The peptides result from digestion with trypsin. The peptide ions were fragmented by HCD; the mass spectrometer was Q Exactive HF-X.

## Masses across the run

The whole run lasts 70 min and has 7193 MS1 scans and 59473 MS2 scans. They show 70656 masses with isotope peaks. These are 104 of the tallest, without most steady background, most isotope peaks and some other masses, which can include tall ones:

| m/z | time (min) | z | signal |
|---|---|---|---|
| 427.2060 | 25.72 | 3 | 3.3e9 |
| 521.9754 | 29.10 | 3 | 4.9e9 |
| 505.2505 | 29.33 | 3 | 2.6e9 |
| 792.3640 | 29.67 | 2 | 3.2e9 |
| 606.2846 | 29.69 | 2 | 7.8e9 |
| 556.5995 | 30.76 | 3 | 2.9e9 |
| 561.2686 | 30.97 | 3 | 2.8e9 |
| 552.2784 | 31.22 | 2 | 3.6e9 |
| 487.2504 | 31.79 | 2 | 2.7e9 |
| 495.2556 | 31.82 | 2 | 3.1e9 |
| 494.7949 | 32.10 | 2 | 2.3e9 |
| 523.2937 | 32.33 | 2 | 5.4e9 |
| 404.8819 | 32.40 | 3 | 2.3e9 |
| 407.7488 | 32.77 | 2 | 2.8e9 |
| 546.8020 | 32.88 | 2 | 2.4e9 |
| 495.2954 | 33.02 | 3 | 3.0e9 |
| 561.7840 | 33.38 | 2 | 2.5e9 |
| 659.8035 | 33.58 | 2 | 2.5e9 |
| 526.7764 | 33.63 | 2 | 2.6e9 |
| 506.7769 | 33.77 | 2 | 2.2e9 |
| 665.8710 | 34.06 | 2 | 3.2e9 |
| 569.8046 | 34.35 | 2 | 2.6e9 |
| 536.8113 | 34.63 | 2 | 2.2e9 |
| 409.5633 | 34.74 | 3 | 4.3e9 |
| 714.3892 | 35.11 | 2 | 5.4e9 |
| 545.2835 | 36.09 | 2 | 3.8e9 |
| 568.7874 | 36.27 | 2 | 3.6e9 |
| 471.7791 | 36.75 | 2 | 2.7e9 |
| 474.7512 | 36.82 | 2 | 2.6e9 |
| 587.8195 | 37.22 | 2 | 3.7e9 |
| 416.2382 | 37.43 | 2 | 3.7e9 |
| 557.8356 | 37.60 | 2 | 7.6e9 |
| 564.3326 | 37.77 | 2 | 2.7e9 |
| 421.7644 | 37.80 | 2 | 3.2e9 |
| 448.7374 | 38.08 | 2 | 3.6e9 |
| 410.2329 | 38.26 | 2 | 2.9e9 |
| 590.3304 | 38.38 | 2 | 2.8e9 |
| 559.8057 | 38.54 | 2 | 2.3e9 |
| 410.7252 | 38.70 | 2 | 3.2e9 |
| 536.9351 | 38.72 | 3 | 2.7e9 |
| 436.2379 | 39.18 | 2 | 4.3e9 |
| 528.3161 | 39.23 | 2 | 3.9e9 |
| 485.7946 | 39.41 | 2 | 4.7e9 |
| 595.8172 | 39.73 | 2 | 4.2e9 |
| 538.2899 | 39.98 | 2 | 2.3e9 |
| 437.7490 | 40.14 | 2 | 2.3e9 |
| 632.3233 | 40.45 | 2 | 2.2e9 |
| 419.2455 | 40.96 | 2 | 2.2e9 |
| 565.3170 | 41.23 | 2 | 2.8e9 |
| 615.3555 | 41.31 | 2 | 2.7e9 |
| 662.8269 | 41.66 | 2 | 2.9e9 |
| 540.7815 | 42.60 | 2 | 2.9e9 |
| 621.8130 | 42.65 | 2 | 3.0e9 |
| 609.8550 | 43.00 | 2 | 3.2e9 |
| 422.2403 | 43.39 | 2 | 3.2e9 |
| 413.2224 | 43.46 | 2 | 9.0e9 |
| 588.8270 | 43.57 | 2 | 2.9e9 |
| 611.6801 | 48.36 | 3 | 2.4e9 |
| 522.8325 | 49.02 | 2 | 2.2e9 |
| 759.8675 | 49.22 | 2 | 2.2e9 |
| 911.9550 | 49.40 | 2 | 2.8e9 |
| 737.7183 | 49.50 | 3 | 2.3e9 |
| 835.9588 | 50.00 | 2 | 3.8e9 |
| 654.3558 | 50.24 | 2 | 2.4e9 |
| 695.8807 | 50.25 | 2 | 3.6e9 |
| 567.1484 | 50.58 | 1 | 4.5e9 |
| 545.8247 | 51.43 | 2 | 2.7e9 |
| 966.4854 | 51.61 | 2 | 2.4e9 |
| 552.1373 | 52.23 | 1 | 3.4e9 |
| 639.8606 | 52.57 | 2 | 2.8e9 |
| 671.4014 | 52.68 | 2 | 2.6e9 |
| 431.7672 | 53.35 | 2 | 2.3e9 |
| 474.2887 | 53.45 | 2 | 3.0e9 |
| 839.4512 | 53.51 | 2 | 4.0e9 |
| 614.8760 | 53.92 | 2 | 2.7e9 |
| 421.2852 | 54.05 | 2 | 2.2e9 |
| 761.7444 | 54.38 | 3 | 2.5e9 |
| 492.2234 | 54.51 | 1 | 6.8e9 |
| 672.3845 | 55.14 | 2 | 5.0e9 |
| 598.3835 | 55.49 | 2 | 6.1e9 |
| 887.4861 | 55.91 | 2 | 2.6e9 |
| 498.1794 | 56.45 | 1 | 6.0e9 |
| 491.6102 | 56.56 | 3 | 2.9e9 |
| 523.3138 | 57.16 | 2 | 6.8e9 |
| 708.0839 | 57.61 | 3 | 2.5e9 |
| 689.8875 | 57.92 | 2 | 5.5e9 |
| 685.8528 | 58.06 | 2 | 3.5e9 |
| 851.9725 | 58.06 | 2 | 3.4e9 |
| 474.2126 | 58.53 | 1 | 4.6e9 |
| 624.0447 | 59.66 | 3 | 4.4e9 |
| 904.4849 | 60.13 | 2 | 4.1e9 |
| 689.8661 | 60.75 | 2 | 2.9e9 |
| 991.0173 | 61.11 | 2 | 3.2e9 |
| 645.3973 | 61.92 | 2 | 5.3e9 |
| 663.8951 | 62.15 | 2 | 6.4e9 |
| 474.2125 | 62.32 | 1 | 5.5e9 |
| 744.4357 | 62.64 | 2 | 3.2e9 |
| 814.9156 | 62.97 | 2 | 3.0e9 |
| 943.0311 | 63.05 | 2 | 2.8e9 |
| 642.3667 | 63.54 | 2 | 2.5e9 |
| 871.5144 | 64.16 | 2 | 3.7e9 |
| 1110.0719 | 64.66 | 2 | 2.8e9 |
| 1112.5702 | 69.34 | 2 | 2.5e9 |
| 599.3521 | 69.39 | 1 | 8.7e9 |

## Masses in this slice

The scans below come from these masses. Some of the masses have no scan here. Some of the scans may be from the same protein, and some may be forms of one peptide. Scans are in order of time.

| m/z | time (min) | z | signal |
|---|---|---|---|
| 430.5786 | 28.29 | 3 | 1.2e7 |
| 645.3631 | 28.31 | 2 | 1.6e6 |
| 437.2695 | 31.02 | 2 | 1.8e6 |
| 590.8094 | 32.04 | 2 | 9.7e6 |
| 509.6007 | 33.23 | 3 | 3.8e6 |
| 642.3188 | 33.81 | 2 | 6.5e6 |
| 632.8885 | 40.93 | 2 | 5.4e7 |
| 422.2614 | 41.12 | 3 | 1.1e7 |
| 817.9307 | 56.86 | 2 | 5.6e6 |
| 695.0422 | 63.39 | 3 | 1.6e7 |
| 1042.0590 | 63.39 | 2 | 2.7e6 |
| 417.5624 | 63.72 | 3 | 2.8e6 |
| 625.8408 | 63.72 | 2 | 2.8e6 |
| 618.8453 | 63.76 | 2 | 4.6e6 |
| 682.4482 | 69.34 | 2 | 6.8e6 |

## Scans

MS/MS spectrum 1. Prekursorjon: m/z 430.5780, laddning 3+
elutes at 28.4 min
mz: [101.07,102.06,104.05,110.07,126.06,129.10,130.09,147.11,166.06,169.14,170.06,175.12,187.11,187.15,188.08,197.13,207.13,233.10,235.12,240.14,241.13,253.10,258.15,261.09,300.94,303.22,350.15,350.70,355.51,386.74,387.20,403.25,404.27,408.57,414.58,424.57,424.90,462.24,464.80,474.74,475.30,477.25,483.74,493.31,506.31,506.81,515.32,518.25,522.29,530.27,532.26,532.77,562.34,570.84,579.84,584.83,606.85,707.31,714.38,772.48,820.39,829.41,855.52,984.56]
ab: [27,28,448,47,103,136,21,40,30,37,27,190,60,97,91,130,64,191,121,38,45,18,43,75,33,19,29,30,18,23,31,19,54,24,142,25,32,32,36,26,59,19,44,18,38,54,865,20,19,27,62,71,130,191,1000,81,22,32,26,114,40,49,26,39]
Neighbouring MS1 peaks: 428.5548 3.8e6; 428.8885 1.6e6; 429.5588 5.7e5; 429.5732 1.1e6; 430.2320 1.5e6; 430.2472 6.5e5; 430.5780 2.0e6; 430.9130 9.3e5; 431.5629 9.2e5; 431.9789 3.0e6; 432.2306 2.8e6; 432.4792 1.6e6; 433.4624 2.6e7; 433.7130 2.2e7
What each peak is: [(175.12, "y1 +R"), (303.22, "y2 +K"), (404.27, "y3 +T"), (475.30, "y4 +A"), (562.34, "y5 +S"), (772.48, "y7 +PL"), (386.74, "y7(2+)"), (464.80, "y8(2+) +R"), (515.32, "y9(2+) +T"), (579.84, "y10(2+) +E"), (261.09, "b2 +ME"), (518.25, "b4 +TR"), (506.31, "y9-18(2+)"), (506.81, "y9-17(2+)"), (570.84, "y10-18(2+)"), (233.10, "a2"), (424.57, "precursor-18(3+)"), (424.90, "precursor-17(3+)"), (102.06, "immonium E"), (104.05, "immonium M")]
Interpretation: METRPLSATKR - 99%
From: Small ribosomal subunit protein uS17 (rpsQ, A0A2R7ZTT8)

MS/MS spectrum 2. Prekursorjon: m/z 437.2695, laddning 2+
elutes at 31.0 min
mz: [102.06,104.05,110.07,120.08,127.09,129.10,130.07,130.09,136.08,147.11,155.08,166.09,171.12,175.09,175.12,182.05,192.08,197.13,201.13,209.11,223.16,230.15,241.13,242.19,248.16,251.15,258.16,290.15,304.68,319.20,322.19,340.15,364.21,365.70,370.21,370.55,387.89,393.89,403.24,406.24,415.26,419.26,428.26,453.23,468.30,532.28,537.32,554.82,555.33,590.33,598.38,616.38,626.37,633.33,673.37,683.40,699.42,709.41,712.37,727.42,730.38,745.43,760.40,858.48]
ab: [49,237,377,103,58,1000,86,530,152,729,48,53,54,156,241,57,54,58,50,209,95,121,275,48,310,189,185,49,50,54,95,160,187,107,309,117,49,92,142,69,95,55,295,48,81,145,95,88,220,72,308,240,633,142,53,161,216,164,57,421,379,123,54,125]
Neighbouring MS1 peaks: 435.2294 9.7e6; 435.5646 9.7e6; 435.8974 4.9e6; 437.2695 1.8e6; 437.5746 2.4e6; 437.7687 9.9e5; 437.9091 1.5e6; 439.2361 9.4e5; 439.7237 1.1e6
What each peak is: [(147.11, "y1 +K"), (248.16, "y2 +T"), (319.20, "y3 +A"), (406.24, "y4 +S"), (616.38, "y6 +PL"), (258.16, "b2 +TR"), (468.30, "b4 +PL"), (555.33, "b5 +S"), (626.37, "b6 +A"), (727.42, "b7 +T"), (364.21, "b7(2+)"), (129.10, "y1-18"), (130.09, "y1-17"), (230.15, "y2-18"), (241.13, "b2-17"), (537.32, "b5-18"), (304.68, "b6-18(2+)"), (709.41, "b7-18"), (598.38, "a6"), (699.42, "a7"), (428.26, "precursor-18(2+)"), (201.13, "internal LS")]
Interpretation: TRPLSATK - 99%
From: Small ribosomal subunit protein uS17 (rpsQ, A0A2R7ZTT8)

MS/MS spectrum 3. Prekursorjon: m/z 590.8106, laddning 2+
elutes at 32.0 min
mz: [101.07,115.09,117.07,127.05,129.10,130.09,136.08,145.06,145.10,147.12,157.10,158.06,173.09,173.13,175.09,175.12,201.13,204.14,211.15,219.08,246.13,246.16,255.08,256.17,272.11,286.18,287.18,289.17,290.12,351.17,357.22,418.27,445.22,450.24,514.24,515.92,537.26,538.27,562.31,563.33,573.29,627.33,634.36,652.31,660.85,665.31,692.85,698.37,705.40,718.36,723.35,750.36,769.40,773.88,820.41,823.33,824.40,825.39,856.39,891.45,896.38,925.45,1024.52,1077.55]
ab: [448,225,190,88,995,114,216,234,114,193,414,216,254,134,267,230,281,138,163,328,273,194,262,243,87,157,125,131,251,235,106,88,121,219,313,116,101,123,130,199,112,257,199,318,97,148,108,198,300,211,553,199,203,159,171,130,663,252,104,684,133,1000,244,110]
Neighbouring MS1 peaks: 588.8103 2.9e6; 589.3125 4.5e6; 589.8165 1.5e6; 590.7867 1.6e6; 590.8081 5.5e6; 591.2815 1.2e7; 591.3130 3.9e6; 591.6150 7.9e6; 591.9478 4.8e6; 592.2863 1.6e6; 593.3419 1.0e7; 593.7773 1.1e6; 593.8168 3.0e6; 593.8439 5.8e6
What each peak is: [(175.12, "y1 +R"), (246.16, "y2 +A"), (538.27, "y4 +YE"), (652.31, "y5 +N"), (723.35, "y6 +A"), (824.40, "y7 +T"), (925.45, "y8 +T"), (1024.52, "y9 +V"), (157.10, "b2 +GV"), (256.17, "b3 +V"), (357.22, "b4 +T"), (129.10, "a2"), (136.08, "immonium Y")]
Interpretation: GVVTTANYEAR - 99%
From: DNA polymerase IV (dinB, A0A2R8A219)

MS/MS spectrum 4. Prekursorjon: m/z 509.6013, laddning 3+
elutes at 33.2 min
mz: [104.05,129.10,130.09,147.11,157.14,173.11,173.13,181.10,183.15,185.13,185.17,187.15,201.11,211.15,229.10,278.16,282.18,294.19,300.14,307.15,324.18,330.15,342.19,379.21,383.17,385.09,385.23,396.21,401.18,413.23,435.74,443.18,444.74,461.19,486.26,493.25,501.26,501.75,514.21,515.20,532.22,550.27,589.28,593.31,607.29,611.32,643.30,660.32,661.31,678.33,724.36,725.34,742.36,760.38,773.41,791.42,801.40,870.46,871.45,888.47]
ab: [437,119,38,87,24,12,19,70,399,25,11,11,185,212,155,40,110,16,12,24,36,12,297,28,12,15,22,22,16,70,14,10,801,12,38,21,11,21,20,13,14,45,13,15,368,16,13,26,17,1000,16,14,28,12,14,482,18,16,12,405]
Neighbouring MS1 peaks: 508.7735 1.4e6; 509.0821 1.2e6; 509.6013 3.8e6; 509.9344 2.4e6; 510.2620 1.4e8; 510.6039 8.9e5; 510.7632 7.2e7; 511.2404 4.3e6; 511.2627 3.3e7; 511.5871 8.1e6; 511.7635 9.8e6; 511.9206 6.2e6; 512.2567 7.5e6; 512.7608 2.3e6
What each peak is: no assignments
Interpretation: no reliable match

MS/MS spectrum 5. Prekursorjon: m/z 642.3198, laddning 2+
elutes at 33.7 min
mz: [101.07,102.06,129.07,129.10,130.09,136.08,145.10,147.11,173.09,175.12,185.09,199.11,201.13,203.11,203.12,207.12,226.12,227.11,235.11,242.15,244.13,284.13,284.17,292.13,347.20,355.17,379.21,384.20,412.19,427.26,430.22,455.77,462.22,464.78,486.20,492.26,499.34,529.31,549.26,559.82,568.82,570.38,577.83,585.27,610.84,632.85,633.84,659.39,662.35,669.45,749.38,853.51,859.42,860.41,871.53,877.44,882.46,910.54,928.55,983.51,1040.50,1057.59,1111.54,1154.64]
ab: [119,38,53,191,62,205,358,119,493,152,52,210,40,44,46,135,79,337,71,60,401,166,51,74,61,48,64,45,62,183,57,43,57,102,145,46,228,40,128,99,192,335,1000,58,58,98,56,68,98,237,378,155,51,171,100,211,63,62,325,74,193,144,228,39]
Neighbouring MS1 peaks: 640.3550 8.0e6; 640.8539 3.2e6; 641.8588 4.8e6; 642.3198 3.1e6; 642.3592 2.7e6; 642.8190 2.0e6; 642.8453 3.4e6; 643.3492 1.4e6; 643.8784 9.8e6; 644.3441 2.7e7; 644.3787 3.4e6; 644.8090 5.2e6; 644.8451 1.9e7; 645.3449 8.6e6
What each peak is: [(147.11, "y1 +K"), (749.38, "y7"), (877.44, "y8 +Q"), (1040.50, "y9 +Y"), (1111.54, "y10 +A"), (173.09, "b2 +TA"), (244.13, "b3 +A"), (129.10, "y1-18"), (130.09, "y1-17"), (859.42, "y8-18"), (860.41, "y8-17"), (430.22, "y8-18(2+)"), (226.12, "b3-18"), (145.10, "a2"), (101.07, "immonium Q"), (102.06, "immonium E"), (136.08, "immonium Y")]
Interpretation: TAAYQGLSDTEK - 90%
From: ABC-2 type transporter transmembrane domain-containing protein (CKN69_05755, A0A5F0MF12)

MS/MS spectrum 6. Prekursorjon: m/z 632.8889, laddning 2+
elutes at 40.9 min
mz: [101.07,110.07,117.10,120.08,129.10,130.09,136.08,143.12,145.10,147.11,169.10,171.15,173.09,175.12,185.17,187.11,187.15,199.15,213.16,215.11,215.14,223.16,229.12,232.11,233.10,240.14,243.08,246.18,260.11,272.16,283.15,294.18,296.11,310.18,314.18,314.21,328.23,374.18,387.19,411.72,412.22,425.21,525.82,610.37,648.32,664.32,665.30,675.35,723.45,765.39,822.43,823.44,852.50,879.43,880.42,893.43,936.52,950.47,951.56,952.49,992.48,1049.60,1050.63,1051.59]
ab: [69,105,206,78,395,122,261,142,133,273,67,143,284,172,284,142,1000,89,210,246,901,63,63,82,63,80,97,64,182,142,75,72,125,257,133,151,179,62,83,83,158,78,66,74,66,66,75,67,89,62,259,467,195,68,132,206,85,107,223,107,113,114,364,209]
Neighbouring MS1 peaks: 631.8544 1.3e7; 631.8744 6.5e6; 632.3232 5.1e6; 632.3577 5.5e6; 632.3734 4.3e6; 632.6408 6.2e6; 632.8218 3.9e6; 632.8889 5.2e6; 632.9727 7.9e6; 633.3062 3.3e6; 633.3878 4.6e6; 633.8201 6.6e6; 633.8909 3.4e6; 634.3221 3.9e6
What each peak is: [(147.11, "y1 +K"), (610.37, "y5"), (723.45, "y6 +I"), (852.50, "y7 +E"), (951.56, "y8 +V"), (1050.63, "y9 +V"), (525.82, "y9(2+)"), (215.14, "b2 +TI"), (314.21, "b3 +V"), (129.10, "y1-18"), (130.09, "y1-17"), (187.15, "a2"), (314.18, "internal EIA"), (136.08, "immonium Y")]
Interpretation: TIVVEIATYKK - 98%
From: Small ribosomal subunit protein uS17 (rpsQ, A0A2R7ZTT8)

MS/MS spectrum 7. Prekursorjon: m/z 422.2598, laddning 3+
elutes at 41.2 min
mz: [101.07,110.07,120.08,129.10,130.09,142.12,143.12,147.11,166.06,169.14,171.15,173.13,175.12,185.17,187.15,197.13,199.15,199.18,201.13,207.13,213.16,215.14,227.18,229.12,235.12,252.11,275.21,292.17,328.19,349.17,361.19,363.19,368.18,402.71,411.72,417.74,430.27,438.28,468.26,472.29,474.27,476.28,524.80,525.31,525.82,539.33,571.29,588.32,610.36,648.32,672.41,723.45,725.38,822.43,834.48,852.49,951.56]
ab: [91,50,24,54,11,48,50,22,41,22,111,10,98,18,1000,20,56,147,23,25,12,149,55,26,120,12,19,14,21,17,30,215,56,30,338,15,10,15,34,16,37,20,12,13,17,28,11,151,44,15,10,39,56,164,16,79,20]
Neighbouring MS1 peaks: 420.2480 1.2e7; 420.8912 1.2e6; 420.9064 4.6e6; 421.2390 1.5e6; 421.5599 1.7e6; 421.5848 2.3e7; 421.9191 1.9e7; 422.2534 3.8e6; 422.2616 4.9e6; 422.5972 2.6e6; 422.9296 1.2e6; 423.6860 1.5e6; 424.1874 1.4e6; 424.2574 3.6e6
The same neutral mass as scan 6, at another charge and at about the same time. Recurring here: that scan's b2, y1, y5, y6, y7, y8 and y9(2+).
What each peak is: [(147.11, "y1 +K"), (275.21, "y2 +K"), (438.28, "y3 +Y"), (539.33, "y4 +T"), (610.36, "y5 +A"), (723.45, "y6 +I"), (852.49, "y7 +E"), (951.56, "y8 +V"), (476.28, "y8(2+)"), (525.82, "y9(2+) +V"), (215.14, "b2 +TI"), (129.10, "y1-18"), (130.09, "y1-17"), (834.48, "y7-18"), (417.74, "y7-18(2+)"), (197.13, "b2-18"), (187.15, "a2"), (328.19, "internal VVE")]
Interpretation: TIVVEIATYKK - 99%
From: Small ribosomal subunit protein uS17 (rpsQ, A0A2R7ZTT8)
Probably mixed in: TIILPHNIADR/3 at m/z 421.59, with y1 175.12, y3 361.19, y4 474.27, y5 588.32, y6 725.38, y7 822.43

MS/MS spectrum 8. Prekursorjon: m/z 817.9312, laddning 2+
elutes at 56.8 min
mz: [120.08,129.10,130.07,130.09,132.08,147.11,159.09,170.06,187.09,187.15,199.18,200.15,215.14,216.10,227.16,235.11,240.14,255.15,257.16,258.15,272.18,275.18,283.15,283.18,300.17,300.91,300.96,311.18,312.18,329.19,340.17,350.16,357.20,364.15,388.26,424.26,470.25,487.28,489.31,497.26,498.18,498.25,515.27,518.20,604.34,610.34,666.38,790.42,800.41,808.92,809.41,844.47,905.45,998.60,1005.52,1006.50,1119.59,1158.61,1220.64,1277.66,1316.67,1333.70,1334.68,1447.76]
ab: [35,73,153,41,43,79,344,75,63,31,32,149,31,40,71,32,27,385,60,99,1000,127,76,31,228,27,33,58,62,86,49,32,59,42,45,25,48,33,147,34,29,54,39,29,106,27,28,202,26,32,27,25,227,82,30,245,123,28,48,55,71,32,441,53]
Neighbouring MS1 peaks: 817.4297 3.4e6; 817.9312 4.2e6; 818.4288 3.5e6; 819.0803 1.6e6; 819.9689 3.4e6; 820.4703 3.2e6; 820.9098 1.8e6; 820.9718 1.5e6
What each peak is: [(329.19, "y3 +PGR"), (998.60, "y9"), (1158.61, "y10 +C[+57.0215]"), (235.11, "b2 +AY"), (364.15, "b3 +E"), (808.92, "precursor-18(2+)"), (809.41, "precursor-17(2+)"), (120.08, "immonium F")]
Interpretation: AYELC[+57.0215]PQAIFIPGR - 60%
From: DNA polymerase IV (dinB, A0A2R8A219), if the peptide is right
Probably mixed in: WLGGTLTNWDTIQK/2 at m/z 816.93, with y1 147.11, y2 275.18, b2 300.17, b3 357.20, y3 388.26, y4 489.31, b5 515.27, y5 604.34, y6 790.42

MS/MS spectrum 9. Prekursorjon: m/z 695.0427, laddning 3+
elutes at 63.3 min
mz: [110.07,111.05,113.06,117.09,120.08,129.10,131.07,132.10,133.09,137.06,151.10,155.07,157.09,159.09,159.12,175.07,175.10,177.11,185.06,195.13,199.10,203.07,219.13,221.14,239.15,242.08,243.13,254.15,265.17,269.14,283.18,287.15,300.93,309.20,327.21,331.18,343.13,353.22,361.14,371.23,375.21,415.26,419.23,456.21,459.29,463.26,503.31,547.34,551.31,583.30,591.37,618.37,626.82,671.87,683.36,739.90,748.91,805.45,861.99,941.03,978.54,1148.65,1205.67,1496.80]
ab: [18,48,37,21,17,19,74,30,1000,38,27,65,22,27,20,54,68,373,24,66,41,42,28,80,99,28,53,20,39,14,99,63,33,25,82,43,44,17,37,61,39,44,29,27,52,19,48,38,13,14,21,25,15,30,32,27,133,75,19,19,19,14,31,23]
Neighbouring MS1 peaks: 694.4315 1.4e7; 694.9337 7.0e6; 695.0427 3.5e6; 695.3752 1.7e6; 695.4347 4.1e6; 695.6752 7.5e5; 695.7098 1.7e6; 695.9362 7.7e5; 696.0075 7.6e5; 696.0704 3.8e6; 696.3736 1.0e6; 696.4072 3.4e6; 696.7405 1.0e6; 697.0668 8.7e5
What each peak is: [(132.10, "y1 +L"), (978.54, "y8"), (1148.65, "y10 +GI"), (1205.67, "y11 +G"), (671.87, "y12(2+) +H"), (1496.80, "y14 +PG"), (748.91, "y14(2+)"), (805.45, "y15(2+) +L"), (861.99, "y16(2+) +I"), (941.03, "y18(2+) +GT"), (203.07, "b2 +DS"), (361.14, "b4 +GT"), (739.90, "y14-18(2+)"), (185.06, "b2-18"), (242.08, "b3-18"), (343.13, "b4-18"), (456.21, "b5-18"), (175.07, "a2"), (110.07, "immonium H"), (120.08, "immonium F")]
Interpretation: DSGTILPGHGGILDRFDSLL - 90%
From: Phosphatidate cytidylyltransferase (CKN69_09435, A0A7Z8CYV2)

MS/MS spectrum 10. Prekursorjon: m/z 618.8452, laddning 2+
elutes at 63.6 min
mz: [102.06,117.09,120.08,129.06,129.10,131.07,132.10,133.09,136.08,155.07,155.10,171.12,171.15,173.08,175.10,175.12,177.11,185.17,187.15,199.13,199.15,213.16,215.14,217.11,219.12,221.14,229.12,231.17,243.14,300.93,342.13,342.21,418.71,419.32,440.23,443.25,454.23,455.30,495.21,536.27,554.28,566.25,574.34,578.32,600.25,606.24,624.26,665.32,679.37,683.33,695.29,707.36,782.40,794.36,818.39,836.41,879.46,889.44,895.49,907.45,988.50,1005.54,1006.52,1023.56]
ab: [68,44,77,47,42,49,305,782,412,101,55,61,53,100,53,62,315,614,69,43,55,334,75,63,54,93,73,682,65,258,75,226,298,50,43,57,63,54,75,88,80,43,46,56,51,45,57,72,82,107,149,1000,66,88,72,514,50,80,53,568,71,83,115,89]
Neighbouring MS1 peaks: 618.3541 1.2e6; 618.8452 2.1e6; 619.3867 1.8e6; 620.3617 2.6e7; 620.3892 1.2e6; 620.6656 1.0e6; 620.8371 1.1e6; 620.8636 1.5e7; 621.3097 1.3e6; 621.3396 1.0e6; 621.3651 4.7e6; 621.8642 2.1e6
What each peak is: [(132.10, "y1 +I"), (231.17, "y2 +V"), (683.33, "y6"), (782.40, "y7 +V"), (895.49, "y8 +I"), (213.16, "b2 +LV"), (342.21, "b3 +E"), (455.30, "b4 +I"), (707.36, "b6 +VE[+23.9581]"), (836.41, "b7 +E"), (907.45, "b8 +A"), (1006.52, "b9 +V"), (665.32, "y6-18"), (818.39, "b7-18"), (889.44, "b8-18"), (988.50, "b9-18"), (185.17, "a2"), (679.37, "a6"), (879.46, "a8"), (171.12, "internal AV"), (171.15, "internal VV-28"), (199.15, "internal VV"), (215.14, "internal EI-28"), (229.12, "internal VE"), (243.14, "internal EI"), (495.21, "internal EIVE[+23.9581]"), (102.06, "immonium E")]
Interpretation: LVEIVEEAVVI with an aluminium ion in place of three protons (+23.958 Da) (unlocalised) - 90%
From: Small ribosomal subunit protein uS17 (rpsQ, A0A2R7ZTT8)

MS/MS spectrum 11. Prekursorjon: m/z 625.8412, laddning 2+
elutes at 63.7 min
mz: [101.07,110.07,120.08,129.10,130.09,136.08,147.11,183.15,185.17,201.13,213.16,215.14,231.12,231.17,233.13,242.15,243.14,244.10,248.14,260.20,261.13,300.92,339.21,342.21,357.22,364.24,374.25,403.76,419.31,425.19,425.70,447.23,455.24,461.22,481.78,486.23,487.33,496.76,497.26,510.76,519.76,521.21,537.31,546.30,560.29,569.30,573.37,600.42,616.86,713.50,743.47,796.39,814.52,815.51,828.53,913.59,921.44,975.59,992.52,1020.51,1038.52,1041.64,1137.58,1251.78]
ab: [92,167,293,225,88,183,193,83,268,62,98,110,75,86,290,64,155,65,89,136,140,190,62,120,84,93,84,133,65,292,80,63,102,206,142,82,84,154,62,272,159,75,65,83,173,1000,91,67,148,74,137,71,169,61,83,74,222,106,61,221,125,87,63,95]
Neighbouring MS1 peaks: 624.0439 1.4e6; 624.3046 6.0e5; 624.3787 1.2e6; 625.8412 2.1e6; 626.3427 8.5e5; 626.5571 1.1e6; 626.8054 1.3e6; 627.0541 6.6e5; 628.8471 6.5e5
What each peak is: [(231.17, "y2 +VI"), (796.39, "y7"), (1038.52, "y9 +EI"), (1137.58, "y10 +V"), (213.16, "b2 +LV"), (342.21, "b3 +E"), (921.44, "b8"), (1020.51, "b9 +V"), (185.17, "a2"), (992.52, "a9")]
Interpretation: LVEIVEEAVVI with a calcium ion in place of two protons (+37.947 Da); the site is not settled - 40%
From: Small ribosomal subunit protein uS17 (rpsQ, A0A2R7ZTT8), if the peptide is right

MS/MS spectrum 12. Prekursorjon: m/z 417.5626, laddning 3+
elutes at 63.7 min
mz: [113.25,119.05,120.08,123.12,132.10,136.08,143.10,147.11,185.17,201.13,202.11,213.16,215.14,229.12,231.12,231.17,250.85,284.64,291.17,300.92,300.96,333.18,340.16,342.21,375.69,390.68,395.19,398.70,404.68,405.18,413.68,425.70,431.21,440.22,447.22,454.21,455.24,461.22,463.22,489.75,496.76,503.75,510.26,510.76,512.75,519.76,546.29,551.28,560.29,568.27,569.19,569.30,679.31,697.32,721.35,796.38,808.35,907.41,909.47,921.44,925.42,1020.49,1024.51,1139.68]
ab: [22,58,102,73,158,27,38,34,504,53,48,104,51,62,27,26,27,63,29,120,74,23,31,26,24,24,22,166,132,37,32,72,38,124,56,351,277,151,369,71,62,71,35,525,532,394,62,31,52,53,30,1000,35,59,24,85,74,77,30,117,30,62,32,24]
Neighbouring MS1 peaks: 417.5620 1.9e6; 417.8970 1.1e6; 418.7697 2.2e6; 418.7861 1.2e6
Against scan 10, the neutral mass is about 13.99 Da heavier. The peaks in common include that scan's b2, b3, y1 and y2. Moved by the same mass: scan 10's b8 to 921.44, b9 to 1020.49, y6 to 697.32, y7 to 796.38, y8 to 909.47.
What each peak is: [(132.10, "y1 +I"), (231.17, "y2 +V"), (568.27, "y5 +E[+37.9469]AV"), (697.32, "y6 +E"), (796.38, "y7 +V"), (909.47, "y8 +I"), (213.16, "b2 +LV"), (342.21, "b3 +E"), (921.44, "b8"), (1020.49, "b9 +V"), (679.31, "y6-18"), (185.17, "a2")]
Interpretation: LVEIVEEAVVI with a calcium ion in place of two protons (+37.947 Da); the site is not settled - 75%
From: Small ribosomal subunit protein uS17 (rpsQ, A0A2R7ZTT8), if the peptide is right

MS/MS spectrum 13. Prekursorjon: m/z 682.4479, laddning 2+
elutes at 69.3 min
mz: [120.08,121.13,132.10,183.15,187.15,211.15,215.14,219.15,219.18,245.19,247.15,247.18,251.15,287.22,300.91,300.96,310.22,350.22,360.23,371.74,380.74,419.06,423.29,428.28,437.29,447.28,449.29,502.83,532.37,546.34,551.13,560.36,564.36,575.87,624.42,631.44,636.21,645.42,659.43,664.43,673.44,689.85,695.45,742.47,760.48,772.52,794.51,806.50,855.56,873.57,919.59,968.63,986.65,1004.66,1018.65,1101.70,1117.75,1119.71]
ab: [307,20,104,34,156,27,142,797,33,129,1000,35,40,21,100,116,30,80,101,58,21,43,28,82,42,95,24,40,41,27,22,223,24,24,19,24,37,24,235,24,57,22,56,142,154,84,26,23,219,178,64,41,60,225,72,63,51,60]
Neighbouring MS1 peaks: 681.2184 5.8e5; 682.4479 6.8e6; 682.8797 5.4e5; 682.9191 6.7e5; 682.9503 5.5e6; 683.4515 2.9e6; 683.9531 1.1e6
What each peak is: [(132.10, "y1 +I"), (245.19, "y2 +L"), (695.45, "y6"), (794.51, "y7 +V"), (1004.66, "y9 +PI"), (502.83, "y9(2+)"), (1117.75, "y10 +L"), (247.15, "b2 +FV"), (360.23, "b3 +L"), (806.50, "b7"), (919.59, "b8 +L"), (1018.65, "b9 +V"), (1119.71, "b10 +T"), (560.36, "b10(2+)"), (986.65, "y9-18"), (1101.70, "b10-18"), (219.15, "a2"), (673.44, "precursor-18(2+)"), (183.15, "internal LP-28"), (187.15, "internal TL-28"), (211.15, "internal LP"), (215.14, "internal TL"), (251.15, "internal HL"), (310.22, "internal VLP"), (350.22, "internal IVH"), (447.28, "internal PIVH"), (449.29, "internal VHLV"), (659.43, "internal PIVHLV"), (120.08, "immonium F")]
Interpretation: FVLPIVHLVTLI - 99%
From: Phosphatidate cytidylyltransferase (CKN69_09435, A0A7Z8CYV2)

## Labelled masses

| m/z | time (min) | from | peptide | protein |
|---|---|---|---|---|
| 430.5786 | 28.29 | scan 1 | METRPLSATKR | rpsQ |
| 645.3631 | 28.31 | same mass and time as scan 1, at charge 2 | METRPLSATKR | rpsQ |
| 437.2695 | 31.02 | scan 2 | TRPLSATK | rpsQ |
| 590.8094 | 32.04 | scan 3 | GVVTTANYEAR | dinB |
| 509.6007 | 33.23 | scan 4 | not assigned | - |
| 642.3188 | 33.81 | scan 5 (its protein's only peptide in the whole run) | TAAYQGLSDTEK | ABC-2 type transporter transmembrane domain-containing protein (A0A5F0MF12) (rests on one peptide) |
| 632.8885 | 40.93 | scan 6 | TIVVEIATYKK | rpsQ |
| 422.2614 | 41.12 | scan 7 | TIVVEIATYKK | rpsQ |
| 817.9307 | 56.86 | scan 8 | AYELC[+57.0215]PQAIFIPGR (uncertain) | dinB, if the peptide is right |
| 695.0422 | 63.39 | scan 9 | DSGTILPGHGGILDRFDSLL | Phosphatidate cytidylyltransferase (A0A7Z8CYV2) |
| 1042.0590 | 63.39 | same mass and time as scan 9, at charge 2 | DSGTILPGHGGILDRFDSLL | Phosphatidate cytidylyltransferase (A0A7Z8CYV2) |
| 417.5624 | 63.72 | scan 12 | LVEIVEEAVVI with a calcium ion in place of two protons (+37.947 Da) (unlocalised) (uncertain) | rpsQ, if the peptide is right |
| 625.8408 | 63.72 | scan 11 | LVEIVEEAVVI + a calcium ion in place of two protons (+37.947 Da) (site open) (only a guess) | rpsQ, if the peptide is right |
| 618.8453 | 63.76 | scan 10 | LVEIVEEAVVI with an aluminium ion in place of three protons (+23.958 Da) (unlocalised) | rpsQ |
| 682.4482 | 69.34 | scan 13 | FVLPIVHLVTLI | Phosphatidate cytidylyltransferase (A0A7Z8CYV2) |

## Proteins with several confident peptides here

- Scans 1, 2, 6, 7 and 10: 4 peptides of Small ribosomal subunit protein uS17 (rpsQ, A0A2R7ZTT8). These scans cover residues 23-33, 65-75 and 78-88 of its 88 residues. Scans 11 and 12 may belong here too.
- Scans 9 and 13: 2 peptides of Phosphatidate cytidylyltransferase (CKN69_09435, A0A7Z8CYV2). These scans cover residues 230-261 of its 261 residues.